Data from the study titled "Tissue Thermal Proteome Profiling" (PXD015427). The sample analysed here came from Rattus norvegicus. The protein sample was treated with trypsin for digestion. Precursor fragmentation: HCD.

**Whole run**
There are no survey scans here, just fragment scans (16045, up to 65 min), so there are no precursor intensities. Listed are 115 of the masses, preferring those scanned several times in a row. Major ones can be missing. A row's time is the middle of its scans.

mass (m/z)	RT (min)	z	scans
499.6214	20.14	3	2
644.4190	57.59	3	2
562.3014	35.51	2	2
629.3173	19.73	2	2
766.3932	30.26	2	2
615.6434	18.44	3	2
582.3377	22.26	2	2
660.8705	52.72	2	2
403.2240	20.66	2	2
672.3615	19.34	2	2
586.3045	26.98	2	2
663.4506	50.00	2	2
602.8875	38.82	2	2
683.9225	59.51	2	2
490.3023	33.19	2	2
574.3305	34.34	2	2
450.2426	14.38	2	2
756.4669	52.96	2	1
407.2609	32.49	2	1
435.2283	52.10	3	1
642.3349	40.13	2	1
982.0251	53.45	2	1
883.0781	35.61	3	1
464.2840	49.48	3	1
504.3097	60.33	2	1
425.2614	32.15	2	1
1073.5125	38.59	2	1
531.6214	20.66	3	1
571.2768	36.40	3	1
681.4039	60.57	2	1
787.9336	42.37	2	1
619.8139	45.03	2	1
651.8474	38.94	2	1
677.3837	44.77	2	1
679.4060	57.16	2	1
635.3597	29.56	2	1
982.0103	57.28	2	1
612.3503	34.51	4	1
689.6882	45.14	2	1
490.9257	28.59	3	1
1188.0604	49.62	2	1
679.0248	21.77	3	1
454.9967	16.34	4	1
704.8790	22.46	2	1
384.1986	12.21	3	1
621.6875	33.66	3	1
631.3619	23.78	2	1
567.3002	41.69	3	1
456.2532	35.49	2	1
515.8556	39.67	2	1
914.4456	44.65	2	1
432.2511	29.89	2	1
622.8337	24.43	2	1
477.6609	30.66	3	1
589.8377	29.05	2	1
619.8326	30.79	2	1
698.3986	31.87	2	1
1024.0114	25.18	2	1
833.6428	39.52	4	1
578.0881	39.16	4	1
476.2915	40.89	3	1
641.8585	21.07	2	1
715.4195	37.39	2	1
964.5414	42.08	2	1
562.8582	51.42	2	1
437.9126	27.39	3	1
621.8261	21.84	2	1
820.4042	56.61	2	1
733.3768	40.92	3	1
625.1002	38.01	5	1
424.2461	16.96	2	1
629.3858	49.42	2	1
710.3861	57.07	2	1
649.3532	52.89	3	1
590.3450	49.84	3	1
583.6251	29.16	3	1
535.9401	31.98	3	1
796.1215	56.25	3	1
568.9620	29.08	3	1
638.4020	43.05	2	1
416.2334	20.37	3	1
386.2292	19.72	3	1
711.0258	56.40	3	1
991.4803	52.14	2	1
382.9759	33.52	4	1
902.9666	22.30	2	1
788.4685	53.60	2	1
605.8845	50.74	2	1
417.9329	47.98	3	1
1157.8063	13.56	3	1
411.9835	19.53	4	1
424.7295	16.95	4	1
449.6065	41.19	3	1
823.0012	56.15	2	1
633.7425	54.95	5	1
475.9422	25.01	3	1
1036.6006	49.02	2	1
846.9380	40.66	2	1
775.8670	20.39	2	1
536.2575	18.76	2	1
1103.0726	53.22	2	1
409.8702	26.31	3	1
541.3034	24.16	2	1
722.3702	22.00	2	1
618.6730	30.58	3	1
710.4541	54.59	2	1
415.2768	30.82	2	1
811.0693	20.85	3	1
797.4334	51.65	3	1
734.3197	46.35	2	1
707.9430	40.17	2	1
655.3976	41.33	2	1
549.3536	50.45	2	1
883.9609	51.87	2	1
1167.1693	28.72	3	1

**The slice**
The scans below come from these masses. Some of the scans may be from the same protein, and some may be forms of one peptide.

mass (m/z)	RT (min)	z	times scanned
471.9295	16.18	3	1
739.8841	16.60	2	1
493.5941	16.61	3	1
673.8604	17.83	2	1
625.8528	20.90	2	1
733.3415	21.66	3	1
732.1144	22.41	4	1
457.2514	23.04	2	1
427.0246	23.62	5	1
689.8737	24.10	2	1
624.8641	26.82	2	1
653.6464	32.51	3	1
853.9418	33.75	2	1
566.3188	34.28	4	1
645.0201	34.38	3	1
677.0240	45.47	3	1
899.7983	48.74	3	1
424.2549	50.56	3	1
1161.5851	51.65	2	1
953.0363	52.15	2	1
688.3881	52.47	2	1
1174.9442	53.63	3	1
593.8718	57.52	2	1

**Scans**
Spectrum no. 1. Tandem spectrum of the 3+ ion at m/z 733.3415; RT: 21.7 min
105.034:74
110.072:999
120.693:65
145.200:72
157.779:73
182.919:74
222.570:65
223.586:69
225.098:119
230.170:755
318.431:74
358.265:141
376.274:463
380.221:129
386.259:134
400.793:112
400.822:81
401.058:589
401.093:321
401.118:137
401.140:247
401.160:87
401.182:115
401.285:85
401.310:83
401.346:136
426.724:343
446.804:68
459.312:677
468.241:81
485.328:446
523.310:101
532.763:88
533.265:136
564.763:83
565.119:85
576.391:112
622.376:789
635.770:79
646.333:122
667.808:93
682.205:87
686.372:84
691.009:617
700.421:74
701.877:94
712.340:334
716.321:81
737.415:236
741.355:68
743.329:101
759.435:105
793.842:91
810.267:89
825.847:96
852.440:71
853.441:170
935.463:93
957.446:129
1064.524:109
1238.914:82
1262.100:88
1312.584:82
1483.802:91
Assignment: (+229.16)-GVVHDDM(+15.99)EC(+57.02)SHYM(+15.99)K(+229.16) 99%
Peak annotations: 110.072 imm H, 230.170 cleaved tag, 358.265 a2, 376.274 y1, 386.259 b2, 426.724 b6(2+), 459.312 y2-64, 485.328 b3, 523.310 y2, 564.763 b8(2+), 622.376 y3-64, 635.770 b9-18(2+), 686.372 y3, 737.415 b5, 759.435 y4-64, 852.440 b6, 1064.524 b8-64

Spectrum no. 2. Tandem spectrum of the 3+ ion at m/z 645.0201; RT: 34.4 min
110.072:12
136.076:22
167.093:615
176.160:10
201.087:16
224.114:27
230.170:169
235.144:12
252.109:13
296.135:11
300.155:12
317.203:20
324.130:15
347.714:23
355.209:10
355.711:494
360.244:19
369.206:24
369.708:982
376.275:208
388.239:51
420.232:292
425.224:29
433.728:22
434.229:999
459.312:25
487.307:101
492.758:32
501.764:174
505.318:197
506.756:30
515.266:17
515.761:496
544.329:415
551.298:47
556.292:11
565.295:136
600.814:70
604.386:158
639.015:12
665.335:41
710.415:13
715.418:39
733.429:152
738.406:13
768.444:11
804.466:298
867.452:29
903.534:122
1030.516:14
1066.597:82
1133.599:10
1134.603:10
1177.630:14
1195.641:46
Assignment: unknown

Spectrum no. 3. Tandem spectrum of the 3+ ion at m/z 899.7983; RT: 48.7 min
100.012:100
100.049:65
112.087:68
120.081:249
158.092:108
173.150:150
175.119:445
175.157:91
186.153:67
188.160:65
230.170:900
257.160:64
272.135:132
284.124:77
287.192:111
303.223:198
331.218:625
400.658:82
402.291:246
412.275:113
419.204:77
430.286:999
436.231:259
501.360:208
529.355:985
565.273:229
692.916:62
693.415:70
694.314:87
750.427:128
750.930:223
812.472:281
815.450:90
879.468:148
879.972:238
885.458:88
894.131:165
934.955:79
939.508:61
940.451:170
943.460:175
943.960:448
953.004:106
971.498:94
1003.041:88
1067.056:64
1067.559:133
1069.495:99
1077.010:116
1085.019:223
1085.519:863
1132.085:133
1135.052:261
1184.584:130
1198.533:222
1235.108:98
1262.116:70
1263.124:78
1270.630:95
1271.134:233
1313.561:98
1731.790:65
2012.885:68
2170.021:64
Assignment: (+229.16)-TVVPADTNK(+229.16)DEEFVEEFNR 99%
Peak annotations: 112.087 imm R-17, 120.081 imm F, 158.092 y1-17, 175.119 y1, 230.170 cleaved tag, 272.135 y2-17, 284.124 int(PAD), 303.223 a1, 331.218 b1, 402.291 a2, 412.275 b2-18, 419.204 y3-17, 430.286 b2, 436.231 y3, 501.360 a3, 529.355 b3, 565.273 y4, 692.916 b9(2+), 693.415 b9(2+) M+1, 694.314 y5, 750.427 b10(2+), 750.930 b10(2+) M+1, 812.472 b6, 879.468 b12(2+), 879.972 b12(2+) M+1, 934.955 y13-17(2+), 940.451 y7, 943.460 y13(2+), 953.004 b13(2+), 1067.056 b15(2+), 1067.559 b15(2+) M+1, 1069.495 y8, 1085.019 y16(2+), 1198.533 y9, 1313.561 y10

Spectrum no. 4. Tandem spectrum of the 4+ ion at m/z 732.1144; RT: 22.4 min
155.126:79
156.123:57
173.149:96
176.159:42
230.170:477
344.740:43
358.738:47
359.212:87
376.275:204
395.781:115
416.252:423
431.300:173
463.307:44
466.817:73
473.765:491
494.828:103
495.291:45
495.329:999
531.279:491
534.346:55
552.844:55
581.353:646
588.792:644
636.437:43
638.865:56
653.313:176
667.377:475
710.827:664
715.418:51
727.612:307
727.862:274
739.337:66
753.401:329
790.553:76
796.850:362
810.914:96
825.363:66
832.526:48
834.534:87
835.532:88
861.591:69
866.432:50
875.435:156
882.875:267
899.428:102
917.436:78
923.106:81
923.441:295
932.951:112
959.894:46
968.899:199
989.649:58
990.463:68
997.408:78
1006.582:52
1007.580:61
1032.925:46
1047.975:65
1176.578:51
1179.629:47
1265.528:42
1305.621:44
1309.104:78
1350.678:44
Assignment: (+229.16)-EK(+229.16)DDDDEDGDGDGDGAAGK(+229.16)K(+229.16) 99%
Peak annotations: 230.170 cleaved tag, 358.738 b2(2+), 359.212 b1, 376.275 y1, 395.781 y3(2+), 416.252 b3(2+), 431.300 y4(2+), 466.817 y5(2+), 473.765 b4(2+), 495.329 y6(2+), 531.279 b5(2+), 552.844 y7(2+), 581.353 y8(2+), 588.792 b6(2+), 638.865 y9(2+), 653.313 b7(2+), 667.377 y10(2+), 710.827 b8(2+), 727.612 precursor-18(4+), 727.862 precursor-17(4+), 739.337 b9(2+), 753.401 y12(2+), 790.553 y3, 796.850 b10(2+), 810.914 y13(2+), 825.363 b11(2+), 861.591 y4, 866.432 y14-18(2+), 875.435 y14(2+), 882.875 b12(2+), 932.951 y15(2+), 959.894 b14-18(2+), 968.899 b14(2+), 989.649 y6, 990.463 y16(2+), 997.408 b15(2+), 1032.925 b16(2+), 1047.975 y17(2+), 1176.578 b6, 1305.621 b7

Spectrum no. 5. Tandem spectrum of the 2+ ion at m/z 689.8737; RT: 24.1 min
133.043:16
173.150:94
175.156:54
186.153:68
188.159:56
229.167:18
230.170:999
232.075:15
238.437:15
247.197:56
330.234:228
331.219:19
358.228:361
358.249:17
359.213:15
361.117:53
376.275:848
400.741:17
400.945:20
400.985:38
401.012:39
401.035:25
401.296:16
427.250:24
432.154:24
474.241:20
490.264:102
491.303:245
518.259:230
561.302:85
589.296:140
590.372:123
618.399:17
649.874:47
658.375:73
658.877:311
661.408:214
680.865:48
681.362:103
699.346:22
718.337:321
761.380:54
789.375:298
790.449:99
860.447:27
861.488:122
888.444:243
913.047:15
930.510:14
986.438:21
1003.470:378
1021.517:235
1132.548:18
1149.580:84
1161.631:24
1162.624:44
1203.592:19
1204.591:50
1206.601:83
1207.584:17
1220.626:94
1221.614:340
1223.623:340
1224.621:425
Assignment: (+229.16)-QC(+57.02)AEAVDK(+229.16) 99%
Peak annotations: 133.043 imm C(cam), 230.170 cleaved tag, 232.075 int(C(+57.02)A), 330.234 a1, 358.228 b1, 361.117 int(C(+57.02)AE), 376.275 y1, 432.154 int(C(+57.02)AEA), 490.264 a2, 491.303 y2, 518.259 b2, 561.302 a3, 589.296 b3, 590.372 y3, 661.408 y4, 680.865 precursor-18(2+), 681.362 precursor-17(2+), 718.337 b4, 761.380 a5, 789.375 b5, 790.449 y5, 860.447 a6, 861.488 y6, 888.444 b6, 986.438 b7-17, 1003.470 b7, 1021.517 y7

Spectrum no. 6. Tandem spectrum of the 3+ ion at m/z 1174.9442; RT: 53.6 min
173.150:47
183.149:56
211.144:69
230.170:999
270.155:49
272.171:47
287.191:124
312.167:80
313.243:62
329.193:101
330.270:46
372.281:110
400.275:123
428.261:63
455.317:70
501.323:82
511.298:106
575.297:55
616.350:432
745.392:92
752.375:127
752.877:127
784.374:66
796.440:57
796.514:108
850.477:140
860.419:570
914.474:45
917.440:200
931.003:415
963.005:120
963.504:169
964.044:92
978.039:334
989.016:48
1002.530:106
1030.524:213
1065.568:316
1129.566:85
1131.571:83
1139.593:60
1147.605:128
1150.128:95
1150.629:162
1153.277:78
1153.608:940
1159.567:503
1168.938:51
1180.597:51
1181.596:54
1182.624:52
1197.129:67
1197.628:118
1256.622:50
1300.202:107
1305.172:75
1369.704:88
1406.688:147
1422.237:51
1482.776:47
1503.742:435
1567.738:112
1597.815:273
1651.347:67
Assignment: (+229.16)-GLTDEDGLEPIIDK(+229.16)PPEDSQPLEM(+15.99)VGPR via the M+1 peak 98%
Peak annotations: 183.149 int(PI-28), 211.144 int(PI), 230.170 cleaved tag, 272.171 y2, 287.191 b1, 312.167 y3-17, 329.193 y3, 372.281 a2, 400.275 b2, 428.261 y4, 455.317 int(K(+229.16)P), 501.323 b3, 511.298 y5-64, 575.297 y5, 616.350 b4, 745.392 b5, 752.375 y14-64(2+), 752.877 y14-64(2+) M+1, 784.374 y14(2+), 796.514 int(PIIDK(+229.16)), 850.477 y8-64, 860.419 b6, 914.474 y8, 917.440 b7, 931.003 y15-64(2+), 963.005 y15(2+), 963.504 y15(2+) M+1, 978.039 b14(2+), 1002.530 a8, 1030.524 b8, 1065.568 y10-64, 1129.566 y10, 1131.571 a9, 1153.277 precursor-64(3+), 1153.608 precursor-64(3+) M+1, 1159.567 b9, 1168.938 precursor-17(3+), 1180.597 y11-64, 1181.596 y11-64 M+1, 1197.129 b18(2+), 1197.628 b18(2+) M+1, 1256.622 b10, 1369.704 b11, 1406.688 y13-64, 1482.776 b12, 1503.742 y14-64, 1567.738 y14, 1597.815 b13

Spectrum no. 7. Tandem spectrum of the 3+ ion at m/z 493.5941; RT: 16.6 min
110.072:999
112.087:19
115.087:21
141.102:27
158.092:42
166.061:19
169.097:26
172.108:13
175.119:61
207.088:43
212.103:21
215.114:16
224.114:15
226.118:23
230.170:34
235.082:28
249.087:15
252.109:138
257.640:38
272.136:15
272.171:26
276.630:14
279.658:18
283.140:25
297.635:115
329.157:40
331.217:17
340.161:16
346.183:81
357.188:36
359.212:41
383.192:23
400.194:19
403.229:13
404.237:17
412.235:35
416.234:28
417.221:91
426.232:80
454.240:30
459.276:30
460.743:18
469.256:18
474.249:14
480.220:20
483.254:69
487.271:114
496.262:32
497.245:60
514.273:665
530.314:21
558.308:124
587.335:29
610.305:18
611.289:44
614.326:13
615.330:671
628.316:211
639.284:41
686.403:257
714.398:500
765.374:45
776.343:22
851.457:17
Assignment: (+229.16)-EGAAGVHNPAGGGR 99%
Peak annotations: 110.072 imm H, 112.087 imm R-17, 141.102 int(PA-28), 158.092 y1-17, 169.097 int(PA), 175.119 y1, 212.103 int(NP), 215.114 y2-17, 224.114 int(HN-28), 226.118 int(PAG), 230.170 cleaved tag, 252.109 int(HN), 257.640 y6(2+), 272.136 y3-17, 283.140 int(NPA), 329.157 y4-17, 331.217 a1, 340.161 int(NPAG), 346.183 y4, 359.212 b1, 383.192 y8(2+), 400.194 y5-17, 416.234 b2, 417.221 y5, 426.232 b7(2+), 459.276 a3, 469.256 b3-18, 474.249 b8-18(2+), 483.254 b8(2+), 487.271 b3, 497.245 y6-17, 514.273 y6, 530.314 a4, 558.308 b4, 587.335 a5, 611.289 y7-17, 615.330 b5, 628.316 y7, 686.403 a6, 714.398 b6, 765.374 y8, 851.457 b7

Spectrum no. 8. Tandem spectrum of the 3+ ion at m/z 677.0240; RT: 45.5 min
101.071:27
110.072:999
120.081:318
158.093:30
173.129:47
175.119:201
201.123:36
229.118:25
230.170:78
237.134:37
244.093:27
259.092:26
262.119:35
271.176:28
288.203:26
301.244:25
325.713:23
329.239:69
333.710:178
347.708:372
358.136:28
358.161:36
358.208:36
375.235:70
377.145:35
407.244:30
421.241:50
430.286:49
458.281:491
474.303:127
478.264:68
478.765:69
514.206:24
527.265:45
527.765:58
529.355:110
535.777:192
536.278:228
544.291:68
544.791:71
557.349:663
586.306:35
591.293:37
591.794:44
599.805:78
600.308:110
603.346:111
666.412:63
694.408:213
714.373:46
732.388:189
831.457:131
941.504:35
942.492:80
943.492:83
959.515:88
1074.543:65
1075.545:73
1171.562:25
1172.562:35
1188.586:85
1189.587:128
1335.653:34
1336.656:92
Assignment: (+229.16)-VEVHFNDQVEEVSIR 99%
Peak annotations: 101.071 imm Q, 110.072 imm H, 120.081 imm F, 158.093 y1-17, 173.129 int(SI-28), 175.119 y1, 201.123 int(SI), 229.118 int(EV), 230.170 cleaved tag, 237.134 int(VH), 244.093 int(DQ), 259.092 int(EE), 262.119 int(FN), 271.176 y2-17, 288.203 y2, 301.244 a1, 329.239 b1, 347.708 b4(2+), 358.136 int(NDQ), 358.161 int(VEE), 358.208 y3-17, 375.235 y3, 377.145 int(FND), 421.241 b5(2+), 430.286 a2, 458.281 b2, 474.303 y4, 478.264 b6(2+), 478.765 b6(2+) M+1, 514.206 int(HFND), 527.265 b7-17(2+), 527.765 b7-17(2+) M+1, 529.355 a3, 535.777 b7(2+), 536.278 b7(2+) M+1, 557.349 b3, 591.293 b8-17(2+), 591.794 b8-17(2+) M+1, 599.805 b8(2+), 600.308 b8(2+) M+1, 603.346 y5, 666.412 a4, 694.408 b4, 714.373 y6-18, 732.388 y6, 831.457 y7, 941.504 y8-18, 942.492 y8-17, 943.492 y8-17 M+1, 959.515 y8, 1074.543 y9, 1075.545 y9 M+1, 1171.562 y10-17, 1172.562 y10-17 M+1, 1188.586 y10, 1335.653 y11

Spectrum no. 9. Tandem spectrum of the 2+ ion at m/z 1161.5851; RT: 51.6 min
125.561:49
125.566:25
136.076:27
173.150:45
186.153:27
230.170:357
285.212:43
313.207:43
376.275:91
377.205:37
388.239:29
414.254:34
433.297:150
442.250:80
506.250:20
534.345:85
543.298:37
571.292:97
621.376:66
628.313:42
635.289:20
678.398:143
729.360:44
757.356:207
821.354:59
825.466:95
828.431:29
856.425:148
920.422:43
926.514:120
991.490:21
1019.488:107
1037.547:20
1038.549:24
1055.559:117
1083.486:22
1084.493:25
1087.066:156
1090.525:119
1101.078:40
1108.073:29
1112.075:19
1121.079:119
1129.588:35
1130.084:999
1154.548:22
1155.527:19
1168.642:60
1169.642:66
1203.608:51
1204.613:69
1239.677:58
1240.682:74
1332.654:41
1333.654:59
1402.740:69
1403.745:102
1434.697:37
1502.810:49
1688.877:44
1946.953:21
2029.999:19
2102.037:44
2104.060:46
Assignment: (+229.16)-M(+15.99)EEGEVYAIETFGSTGK(+229.16) 99%
Peak annotations: 136.076 imm Y, 230.170 cleaved tag, 376.275 y1, 377.205 b1, 433.297 y2, 442.250 b2-64, 506.250 b2, 534.345 y3, 571.292 b3-64, 621.376 y4, 628.313 b4-64, 635.289 b3, 678.398 y5, 757.356 b5-64, 821.354 b5, 825.466 y6, 856.425 b6-64, 920.422 b6, 926.514 y7, 1019.488 b7-64, 1037.547 y8-18, 1038.549 y8-18 M+1, 1055.559 y8, 1083.486 b7, 1084.493 b7 M+1, 1090.525 b8-64, 1129.588 precursor-64(2+), 1168.642 y9, 1169.642 y9 M+1, 1203.608 b9-64, 1204.613 b9-64 M+1, 1239.677 y10, 1240.682 y10 M+1, 1332.654 b10-64, 1333.654 b10-64 M+1, 1402.740 y11, 1403.745 y11 M+1

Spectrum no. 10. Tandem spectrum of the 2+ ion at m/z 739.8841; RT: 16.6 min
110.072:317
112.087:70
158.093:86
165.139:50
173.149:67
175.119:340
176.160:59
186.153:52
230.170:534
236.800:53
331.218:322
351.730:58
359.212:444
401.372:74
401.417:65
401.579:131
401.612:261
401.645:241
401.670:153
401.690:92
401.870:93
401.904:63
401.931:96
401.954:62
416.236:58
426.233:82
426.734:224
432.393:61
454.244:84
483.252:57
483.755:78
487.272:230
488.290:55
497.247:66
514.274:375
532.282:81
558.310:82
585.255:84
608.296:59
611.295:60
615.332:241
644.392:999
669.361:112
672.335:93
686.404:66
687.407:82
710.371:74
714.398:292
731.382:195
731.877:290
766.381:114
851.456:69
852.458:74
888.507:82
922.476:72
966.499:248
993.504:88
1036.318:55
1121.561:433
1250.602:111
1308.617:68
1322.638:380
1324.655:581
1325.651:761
The same neutral mass as scan 7, in a different charge state and at about the same time. Recurring here: that scan's b4, b5, b6, b7, b7(2+), b8(2+), y1 and y6.
Assignment: (+229.16)-EGAAGVHNPAGGGR 99%
Peak annotations: 110.072 imm H, 112.087 imm R-17, 158.093 y1-17, 175.119 y1, 230.170 cleaved tag, 331.218 a1, 359.212 b1, 416.236 b2, 426.233 b7(2+), 483.252 b8(2+), 487.272 b3, 497.247 y6-17, 514.274 y6, 558.310 b4, 611.295 y7-17, 615.332 b5, 686.404 a6, 714.398 b6, 731.382 precursor-17(2+), 731.877 precursor-17(2+) M+1, 851.456 b7, 852.458 b7 M+1

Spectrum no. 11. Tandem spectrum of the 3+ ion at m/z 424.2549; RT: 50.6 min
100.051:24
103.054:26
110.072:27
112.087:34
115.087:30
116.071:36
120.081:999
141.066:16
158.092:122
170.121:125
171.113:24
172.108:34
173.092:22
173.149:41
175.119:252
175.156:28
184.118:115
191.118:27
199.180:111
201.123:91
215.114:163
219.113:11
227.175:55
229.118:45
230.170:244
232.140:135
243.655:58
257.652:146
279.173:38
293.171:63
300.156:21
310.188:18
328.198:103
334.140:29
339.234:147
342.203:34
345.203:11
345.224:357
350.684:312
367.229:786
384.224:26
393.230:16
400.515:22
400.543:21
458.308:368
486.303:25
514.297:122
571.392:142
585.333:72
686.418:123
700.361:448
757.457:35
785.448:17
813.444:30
Assignment: (+229.16)-HFADIILGR 99%
Peak annotations: 110.072 imm H, 112.087 imm R-17, 120.081 imm F, 158.092 y1-17, 171.113 int(LG), 175.119 y1, 184.118 b1(2+), 191.118 int(FA-28), 199.180 int(II-28), 201.123 int(DI-28), 215.114 y2-17, 219.113 int(FA), 227.175 int(II), 229.118 int(DI), 230.170 cleaved tag, 232.140 y2, 257.652 b2(2+), 293.171 b3(2+), 300.156 int(ADI), 328.198 y3-17, 334.140 int(FAD), 339.234 a1, 342.203 int(DII), 345.224 y3, 350.684 b4(2+), 367.229 b1, 458.308 y4, 486.303 a2, 514.297 b2, 571.392 y5, 585.333 b3, 686.418 y6, 700.361 b4, 757.457 y7, 785.448 a5, 813.444 b5

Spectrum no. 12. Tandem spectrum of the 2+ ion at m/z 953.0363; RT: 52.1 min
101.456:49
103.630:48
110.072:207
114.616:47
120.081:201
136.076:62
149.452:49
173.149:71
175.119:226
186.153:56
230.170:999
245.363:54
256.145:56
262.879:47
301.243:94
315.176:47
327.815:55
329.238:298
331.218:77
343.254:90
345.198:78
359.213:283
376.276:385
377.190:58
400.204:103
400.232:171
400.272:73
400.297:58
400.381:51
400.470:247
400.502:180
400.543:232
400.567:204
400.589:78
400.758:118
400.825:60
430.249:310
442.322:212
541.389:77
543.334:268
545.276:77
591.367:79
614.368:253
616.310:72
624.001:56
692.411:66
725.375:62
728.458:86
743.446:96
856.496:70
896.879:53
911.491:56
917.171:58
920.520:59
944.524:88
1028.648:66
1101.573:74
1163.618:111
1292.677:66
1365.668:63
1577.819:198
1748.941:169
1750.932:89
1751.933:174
Assignment: (+229.16)-EALALEEDITSQK(+229.16) 99%
Peak annotations: 230.170 cleaved tag, 331.218 a1, 359.213 b1, 376.276 y1, 430.249 b2, 543.334 b3, 591.367 y3, 614.368 b4, 692.411 y4, 856.496 b6, 920.520 y6, 944.524 precursor-17(2+)

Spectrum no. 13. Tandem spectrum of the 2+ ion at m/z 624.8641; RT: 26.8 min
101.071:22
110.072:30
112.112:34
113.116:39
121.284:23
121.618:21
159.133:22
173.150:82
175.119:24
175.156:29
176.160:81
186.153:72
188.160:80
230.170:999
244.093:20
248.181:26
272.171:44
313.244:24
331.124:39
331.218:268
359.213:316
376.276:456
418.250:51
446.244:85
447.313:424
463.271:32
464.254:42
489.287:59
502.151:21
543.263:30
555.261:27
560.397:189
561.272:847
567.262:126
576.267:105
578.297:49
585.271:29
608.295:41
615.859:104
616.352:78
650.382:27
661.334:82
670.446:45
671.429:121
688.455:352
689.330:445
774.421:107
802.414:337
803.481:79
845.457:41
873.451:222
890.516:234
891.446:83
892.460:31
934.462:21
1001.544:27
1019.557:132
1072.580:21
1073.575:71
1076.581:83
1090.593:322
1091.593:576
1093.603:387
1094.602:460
Assignment: (+229.16)-ESDQLAK(+229.16) 99%
Peak annotations: 101.071 imm Q, 230.170 cleaved tag, 244.093 int(DQ), 331.124 int(SDQ), 331.218 a1, 359.213 b1, 376.276 y1, 418.250 a2, 446.244 b2, 447.313 y2, 543.263 b3-18, 560.397 y3, 561.272 b3, 615.859 precursor-18(2+), 616.352 precursor-17(2+), 661.334 a4, 670.446 y4-18, 671.429 y4-17, 688.455 y4, 689.330 b4, 774.421 a5, 802.414 b5, 803.481 y5, 845.457 a6, 873.451 b6, 890.516 y6

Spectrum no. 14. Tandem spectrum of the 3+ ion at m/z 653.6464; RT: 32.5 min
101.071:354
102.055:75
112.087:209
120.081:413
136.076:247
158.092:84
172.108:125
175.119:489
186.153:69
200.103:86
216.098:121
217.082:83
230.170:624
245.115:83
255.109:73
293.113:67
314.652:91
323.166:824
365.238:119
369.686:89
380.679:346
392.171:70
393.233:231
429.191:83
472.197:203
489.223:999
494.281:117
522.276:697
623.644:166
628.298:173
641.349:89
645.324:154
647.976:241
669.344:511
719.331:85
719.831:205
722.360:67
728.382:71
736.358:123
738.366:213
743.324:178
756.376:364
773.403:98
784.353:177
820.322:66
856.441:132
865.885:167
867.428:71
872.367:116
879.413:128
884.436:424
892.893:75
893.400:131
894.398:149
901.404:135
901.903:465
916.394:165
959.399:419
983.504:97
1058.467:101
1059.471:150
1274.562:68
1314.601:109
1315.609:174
Assignment: (+229.16)-YEFSQVSEDRPGC(+57.02)R 99%
Peak annotations: 101.071 imm Q, 102.055 imm E, 112.087 imm R-17, 120.081 imm F, 136.076 imm Y, 158.092 y1-17, 175.119 y1, 216.098 int(SQ), 217.082 int(SE), 230.170 cleaved tag, 245.115 y4(2+), 314.652 y5-17(2+), 323.166 y5(2+), 365.238 a1, 380.679 y6(2+), 392.171 y3, 393.233 b1, 472.197 y4-17, 489.223 y4, 494.281 a2, 522.276 b2, 628.298 y5-17, 641.349 a3, 645.324 y5, 647.976 precursor-17(3+), 669.344 b3, 719.331 y12(2+), 728.382 a4, 738.366 b4-18, 743.324 y6-17, 756.376 b4, 856.441 a5, 872.367 y7-17, 884.436 b5, 959.399 y8-17, 983.504 b6, 1058.467 y9-17, 1314.601 b9, 1315.609 b9 M+1

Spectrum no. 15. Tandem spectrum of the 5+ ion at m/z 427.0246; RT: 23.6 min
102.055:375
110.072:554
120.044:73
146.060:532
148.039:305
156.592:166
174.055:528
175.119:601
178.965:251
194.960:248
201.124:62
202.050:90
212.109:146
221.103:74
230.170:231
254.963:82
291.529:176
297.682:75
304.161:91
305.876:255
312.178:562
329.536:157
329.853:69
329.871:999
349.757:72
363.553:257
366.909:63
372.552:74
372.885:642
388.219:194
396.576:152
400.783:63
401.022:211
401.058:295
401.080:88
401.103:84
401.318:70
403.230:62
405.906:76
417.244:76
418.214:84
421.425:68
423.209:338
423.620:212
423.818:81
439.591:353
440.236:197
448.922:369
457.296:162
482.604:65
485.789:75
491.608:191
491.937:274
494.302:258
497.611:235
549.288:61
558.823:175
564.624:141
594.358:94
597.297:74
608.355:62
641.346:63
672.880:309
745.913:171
Assignment: (+229.16)-RK(+229.16)EDEVEEW(+31.99)QHR 90%
Peak annotations: 102.055 imm E, 110.072 imm H, 156.592 y2(2+), 175.119 y1, 212.109 y3-17(2+), 230.170 cleaved tag, 291.529 b3(3+), 312.178 y2, 329.871 b4(3+), 372.885 b5(3+), 405.906 b6(3+), 423.209 y3-17, 423.620 precursor-17(5+), 423.818 precursor-17(5+) M+1, 440.236 y3, 448.922 b7(3+), 485.789 b4-17(2+), 491.937 b8(3+), 494.302 b4(2+), 558.823 b5(2+), 564.624 b9(3+), 608.355 b6(2+), 672.880 b7(2+)

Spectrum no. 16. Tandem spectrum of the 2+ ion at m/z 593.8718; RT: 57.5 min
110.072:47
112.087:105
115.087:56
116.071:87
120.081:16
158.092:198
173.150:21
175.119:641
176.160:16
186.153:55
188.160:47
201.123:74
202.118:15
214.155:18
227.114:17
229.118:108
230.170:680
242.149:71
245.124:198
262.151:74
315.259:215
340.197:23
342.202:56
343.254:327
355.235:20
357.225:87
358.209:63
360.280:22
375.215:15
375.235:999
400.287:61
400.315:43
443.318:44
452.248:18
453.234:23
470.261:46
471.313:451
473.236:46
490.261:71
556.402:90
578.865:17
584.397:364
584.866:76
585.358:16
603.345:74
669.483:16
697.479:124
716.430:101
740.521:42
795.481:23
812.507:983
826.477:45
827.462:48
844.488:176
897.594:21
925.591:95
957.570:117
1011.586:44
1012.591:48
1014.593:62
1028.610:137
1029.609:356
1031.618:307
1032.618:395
Assignment: (+229.16)-LQLLDLSR 99%
Peak annotations: 112.087 imm R-17, 158.092 y1-17, 175.119 y1, 201.123 int(LS), 214.155 int(QL-28), 229.118 int(LD), 230.170 cleaved tag, 242.149 int(QL), 245.124 y2-17, 262.151 y2, 315.259 a1, 342.202 int(LLD), 343.254 b1, 355.235 int(QLL), 357.225 y3-18, 358.209 y3-17, 375.235 y3, 443.318 a2, 470.261 int(QLLD), 471.313 b2, 473.236 y4-17, 490.261 y4, 556.402 a3, 584.397 b3, 584.866 precursor-18(2+), 585.358 precursor-17(2+), 603.345 y5, 669.483 a4, 697.479 b4, 716.430 y6, 795.481 b5-17, 812.507 b5, 826.477 y7-18, 827.462 y7-17, 844.488 y7, 897.594 a6, 925.591 b6

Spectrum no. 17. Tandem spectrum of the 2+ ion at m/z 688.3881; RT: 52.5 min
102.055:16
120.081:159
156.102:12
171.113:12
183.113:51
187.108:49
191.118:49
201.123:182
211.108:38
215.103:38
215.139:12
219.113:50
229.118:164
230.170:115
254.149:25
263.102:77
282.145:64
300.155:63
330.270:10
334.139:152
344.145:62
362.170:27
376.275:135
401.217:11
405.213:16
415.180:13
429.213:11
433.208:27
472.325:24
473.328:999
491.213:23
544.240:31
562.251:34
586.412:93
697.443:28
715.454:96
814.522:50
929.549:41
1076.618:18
Assignment: EVAFDVEIPK(+229.16) 99%
Peak annotations: 102.055 a1, 120.081 imm F, 171.113 int(VA), 187.108 int(DV-28), 191.118 int(AF-28), 201.123 a2, 211.108 b2-18, 215.103 int(DV), 219.113 int(AF), 229.118 b2, 230.170 cleaved tag, 263.102 int(FD), 282.145 b3-18, 300.155 b3, 334.139 int(AFD), 344.145 int(DVE), 362.170 int(FDV), 376.275 y1, 429.213 b4-18, 433.208 int(VAFD), 473.328 y2, 491.213 int(FDVE), 544.240 b5-18, 562.251 b5, 586.412 y3, 697.443 y4-18, 715.454 y4, 814.522 y5, 929.549 y6, 1076.618 y7

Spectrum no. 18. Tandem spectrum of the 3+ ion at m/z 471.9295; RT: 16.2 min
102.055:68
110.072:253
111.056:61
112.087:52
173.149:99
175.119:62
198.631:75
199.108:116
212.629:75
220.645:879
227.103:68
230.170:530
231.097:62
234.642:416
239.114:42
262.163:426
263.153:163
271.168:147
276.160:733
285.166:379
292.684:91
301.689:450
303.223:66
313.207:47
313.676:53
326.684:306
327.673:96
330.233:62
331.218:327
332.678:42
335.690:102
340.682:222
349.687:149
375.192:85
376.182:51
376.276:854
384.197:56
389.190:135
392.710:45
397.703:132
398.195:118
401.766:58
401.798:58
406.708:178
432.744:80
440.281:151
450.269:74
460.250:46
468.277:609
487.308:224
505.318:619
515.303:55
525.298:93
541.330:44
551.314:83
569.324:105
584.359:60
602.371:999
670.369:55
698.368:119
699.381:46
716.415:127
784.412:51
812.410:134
Assignment: (+229.16)-THTENPEK(+229.16) 99%
Peak annotations: 102.055 imm E, 110.072 imm H, 199.108 int(PE-28), 227.103 int(PE), 230.170 cleaved tag, 231.097 int(TE), 234.642 b2(2+), 239.114 int(HT), 276.160 b3-18(2+), 285.166 b3(2+), 292.684 y3-18(2+), 301.689 y3(2+), 303.223 a1, 331.218 b1, 340.682 b4-18(2+), 349.687 b4(2+), 376.276 y1, 397.703 b5-18(2+), 398.195 b5-17(2+), 406.708 b5(2+), 440.281 a2, 450.269 b2-18, 468.277 b2, 487.308 y2-18, 505.318 y2, 541.330 a3, 551.314 b3-18, 569.324 b3, 584.359 y3-18, 602.371 y3, 670.369 a4, 698.368 b4, 699.381 y4-17, 716.415 y4, 784.412 a5, 812.410 b5

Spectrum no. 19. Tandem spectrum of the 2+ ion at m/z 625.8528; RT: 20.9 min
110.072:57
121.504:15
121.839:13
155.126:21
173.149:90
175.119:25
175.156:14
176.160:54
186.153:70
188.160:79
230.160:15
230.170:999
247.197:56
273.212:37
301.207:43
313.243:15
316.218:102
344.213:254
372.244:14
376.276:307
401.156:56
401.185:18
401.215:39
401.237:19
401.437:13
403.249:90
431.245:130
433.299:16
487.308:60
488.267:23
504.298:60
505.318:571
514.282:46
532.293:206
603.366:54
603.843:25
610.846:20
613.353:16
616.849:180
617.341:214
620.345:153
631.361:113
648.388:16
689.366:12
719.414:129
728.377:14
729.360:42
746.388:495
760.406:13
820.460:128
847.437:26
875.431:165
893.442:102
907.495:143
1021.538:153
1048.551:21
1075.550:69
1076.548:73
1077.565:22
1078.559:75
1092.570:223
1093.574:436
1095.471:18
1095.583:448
Assignment: (+229.16)-NSTVDEK(+229.16) 99%
Peak annotations: 230.170 cleaved tag, 316.218 a1, 344.213 b1, 376.276 y1, 403.249 a2, 431.245 b2, 487.308 y2-18, 504.298 a3, 505.318 y2, 514.282 b3-18, 532.293 b3, 603.366 a4, 613.353 b4-18, 616.849 precursor-18(2+), 617.341 precursor-17(2+), 620.345 y3, 631.361 b4, 719.414 y4, 728.377 b5-18, 729.360 b5-17, 746.388 b5, 820.460 y5, 847.437 a6, 875.431 b6, 907.495 y6

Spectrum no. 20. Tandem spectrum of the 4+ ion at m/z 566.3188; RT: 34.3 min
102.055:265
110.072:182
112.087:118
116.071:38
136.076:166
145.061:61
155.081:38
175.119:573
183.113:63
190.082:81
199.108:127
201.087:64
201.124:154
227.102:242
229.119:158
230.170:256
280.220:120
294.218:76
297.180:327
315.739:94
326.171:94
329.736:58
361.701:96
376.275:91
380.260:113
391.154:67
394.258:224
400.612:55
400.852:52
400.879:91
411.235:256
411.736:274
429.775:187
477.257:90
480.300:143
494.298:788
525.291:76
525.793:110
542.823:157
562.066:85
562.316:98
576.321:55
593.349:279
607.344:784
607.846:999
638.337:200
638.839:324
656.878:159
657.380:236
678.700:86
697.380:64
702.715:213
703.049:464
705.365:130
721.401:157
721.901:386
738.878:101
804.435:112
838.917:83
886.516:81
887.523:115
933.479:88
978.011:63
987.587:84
Assignment: (+229.16)-K(+229.16)AEAEPEVEVEVYRR 99%
Peak annotations: 102.055 imm E, 112.087 imm R-17, 136.076 imm Y, 175.119 y1, 199.108 int(EP-28), 201.087 int(AE), 201.124 int(EV-28), 227.102 int(EP), 229.119 int(EV), 230.170 cleaved tag, 294.218 b1(2+), 297.180 y4(2+), 326.171 int(PEV), 329.736 b2(2+), 361.701 y5(2+), 394.258 b3(2+), 411.235 y6(2+), 429.775 b4(2+), 477.257 y3-17, 494.298 b5(2+), 525.291 y8(2+), 542.823 b6(2+), 562.066 precursor-17(4+), 562.316 precursor-17(4+) M+1, 576.321 y4-17, 593.349 y4, 607.344 b7(2+), 607.846 b7(2+) M+1, 638.337 y10(2+), 656.878 b8(2+), 657.380 b8(2+) M+1, 705.365 y5-17, 721.401 b9(2+), 804.435 y6-17, 933.479 y7-17, 987.587 b5

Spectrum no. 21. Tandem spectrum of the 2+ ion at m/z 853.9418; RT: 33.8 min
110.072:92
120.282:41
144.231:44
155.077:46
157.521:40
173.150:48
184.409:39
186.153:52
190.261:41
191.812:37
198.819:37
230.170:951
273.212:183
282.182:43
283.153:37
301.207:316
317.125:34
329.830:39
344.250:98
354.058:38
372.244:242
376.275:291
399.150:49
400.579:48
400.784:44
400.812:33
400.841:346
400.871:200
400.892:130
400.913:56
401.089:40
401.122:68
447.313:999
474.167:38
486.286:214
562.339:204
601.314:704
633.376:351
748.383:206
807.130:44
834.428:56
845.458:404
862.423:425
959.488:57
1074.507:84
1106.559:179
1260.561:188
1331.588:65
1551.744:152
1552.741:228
Assignment: (+229.16)-AANDFNPDADAK(+229.16) 99%
Peak annotations: 230.170 cleaved tag, 273.212 a1, 301.207 b1, 344.250 a2, 372.244 b2, 376.275 y1, 399.150 int(PDAD), 447.313 y2, 486.286 b3, 562.339 y3, 601.314 b4, 633.376 y4, 748.383 b5, 834.428 a6, 845.458 y6, 862.423 b6, 959.488 b7, 1074.507 b8, 1106.559 y8, 1260.561 b10

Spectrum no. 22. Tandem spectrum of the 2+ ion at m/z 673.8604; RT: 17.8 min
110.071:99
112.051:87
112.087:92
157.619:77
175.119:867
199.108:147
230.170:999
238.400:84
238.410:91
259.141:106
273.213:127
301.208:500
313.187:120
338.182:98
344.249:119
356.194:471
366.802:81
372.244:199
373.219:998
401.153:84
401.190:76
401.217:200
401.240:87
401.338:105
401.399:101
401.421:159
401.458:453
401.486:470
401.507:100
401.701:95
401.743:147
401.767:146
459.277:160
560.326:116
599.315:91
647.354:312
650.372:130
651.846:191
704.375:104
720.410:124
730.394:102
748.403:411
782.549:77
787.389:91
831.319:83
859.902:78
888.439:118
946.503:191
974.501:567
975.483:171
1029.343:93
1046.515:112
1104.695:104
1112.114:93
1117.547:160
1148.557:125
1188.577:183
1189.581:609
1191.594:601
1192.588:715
Assignment: (+229.16)-AASTSTPEPTR 99%
Peak annotations: 112.087 imm R-17, 175.119 y1, 199.108 int(TP), 230.170 cleaved tag, 259.141 y2-17, 273.213 a1, 301.208 b1, 344.249 a2, 356.194 y3-17, 372.244 b2, 373.219 y3, 459.277 b3, 560.326 b4, 599.315 y5, 647.354 b5, 720.410 a6, 730.394 b6-18, 748.403 b6, 787.389 y7, 888.439 y8, 946.503 a8, 974.501 b8, 975.483 y9, 1046.515 y10

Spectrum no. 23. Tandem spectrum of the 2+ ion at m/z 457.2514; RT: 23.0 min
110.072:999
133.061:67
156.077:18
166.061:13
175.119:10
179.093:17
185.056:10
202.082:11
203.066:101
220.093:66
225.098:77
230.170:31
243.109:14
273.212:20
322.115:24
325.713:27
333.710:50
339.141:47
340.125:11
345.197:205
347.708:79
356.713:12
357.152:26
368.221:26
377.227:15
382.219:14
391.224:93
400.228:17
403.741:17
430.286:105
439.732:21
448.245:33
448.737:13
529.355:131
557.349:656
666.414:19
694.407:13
Assignment: unassigned

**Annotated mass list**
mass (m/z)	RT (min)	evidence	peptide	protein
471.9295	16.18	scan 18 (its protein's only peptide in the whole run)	(+229.16)-THTENPEK(+229.16)	Acbd3 (rests on one peptide)
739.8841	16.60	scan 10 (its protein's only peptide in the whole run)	(+229.16)-EGAAGVHNPAGGGR	Trip6 (rests on one peptide)
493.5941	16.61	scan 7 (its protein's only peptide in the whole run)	(+229.16)-EGAAGVHNPAGGGR	Trip6 (rests on one peptide)
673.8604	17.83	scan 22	(+229.16)-AASTSTPEPTR	Enah
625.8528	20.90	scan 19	(+229.16)-NSTVDEK(+229.16)	Nup153
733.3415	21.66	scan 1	(+229.16)-GVVHDDM(+15.99)EC(+57.02)SHYM(+15.99)K(+229.16)	Metap2
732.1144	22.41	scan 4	(+229.16)-EK(+229.16)DDDDEDGDGDGDGAAGK(+229.16)K(+229.16)	Metap2
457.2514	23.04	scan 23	no label	-
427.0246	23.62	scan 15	(+229.16)-RK(+229.16)EDEVEEW(+31.99)QHR	Ezr
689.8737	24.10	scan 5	(+229.16)-QC(+57.02)AEAVDK(+229.16)	Xiap
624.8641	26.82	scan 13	(+229.16)-ESDQLAK(+229.16)	Nup153
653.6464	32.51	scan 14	(+229.16)-YEFSQVSEDRPGC(+57.02)R	Cd38
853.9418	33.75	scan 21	(+229.16)-AANDFNPDADAK(+229.16)	Anxa6
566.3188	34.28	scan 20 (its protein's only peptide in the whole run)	(+229.16)-K(+229.16)AEAEPEVEVEVYRR	Uncharacterized protein KIAA0930 homolog (Q4G008) (rests on one peptide)
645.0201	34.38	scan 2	no label	-
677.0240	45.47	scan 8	(+229.16)-VEVHFNDQVEEVSIR	Tbcel
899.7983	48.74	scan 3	(+229.16)-TVVPADTNK(+229.16)DEEFVEEFNR	Xiap
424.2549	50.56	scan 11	(+229.16)-HFADIILGR	Cd38
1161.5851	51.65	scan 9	(+229.16)-M(+15.99)EEGEVYAIETFGSTGK(+229.16)	Metap2
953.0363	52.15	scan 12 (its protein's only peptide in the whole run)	(+229.16)-EALALEEDITSQK(+229.16)	Arhgef40 (rests on one peptide)
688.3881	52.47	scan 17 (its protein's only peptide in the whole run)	EVAFDVEIPK(+229.16)	Itih1 (rests on one peptide)
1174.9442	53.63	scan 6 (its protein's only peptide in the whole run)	(+229.16)-GLTDEDGLEPIIDK(+229.16)PPEDSQPLEM(+15.99)VGPR via the M+1 peak	Itih1 (rests on one peptide)
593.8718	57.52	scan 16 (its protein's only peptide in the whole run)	(+229.16)-LQLLDLSR	Cpn2 (rests on one peptide)

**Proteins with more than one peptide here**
- Scans 1, 4 and 9: 3 peptides of Methionine aminopeptidase 2 (Metap2, P38062). These scans cover residues 80-99 and 355-385 of its 478 residues.
- Scans 3 and 5: 2 peptides of E3 ubiquitin-protein ligase XIAP (Xiap, Q9R0I6). These scans cover residues 11-29 and 472-479 of its 496 residues.
- Scans 6 and 17: 2 peptides of Inter-alpha-trypsin inhibitor heavy chain H1 (Itih1, B2RYM3). These scans cover residues 78-87 and 607-634 of its 904 residues.
- Scans 11 and 14: 2 peptides of ADP-ribosyl cyclase/cyclic ADP-ribose hydrolase 1 (Cd38, Q64244). These scans cover residues 4-17 and 60-68 of its 303 residues.
- Scans 13 and 19: 2 peptides of Nuclear pore complex protein Nup153 (Nup153, P49791). These scans cover residues 405-411 and 1155-1161 of its 1468 residues.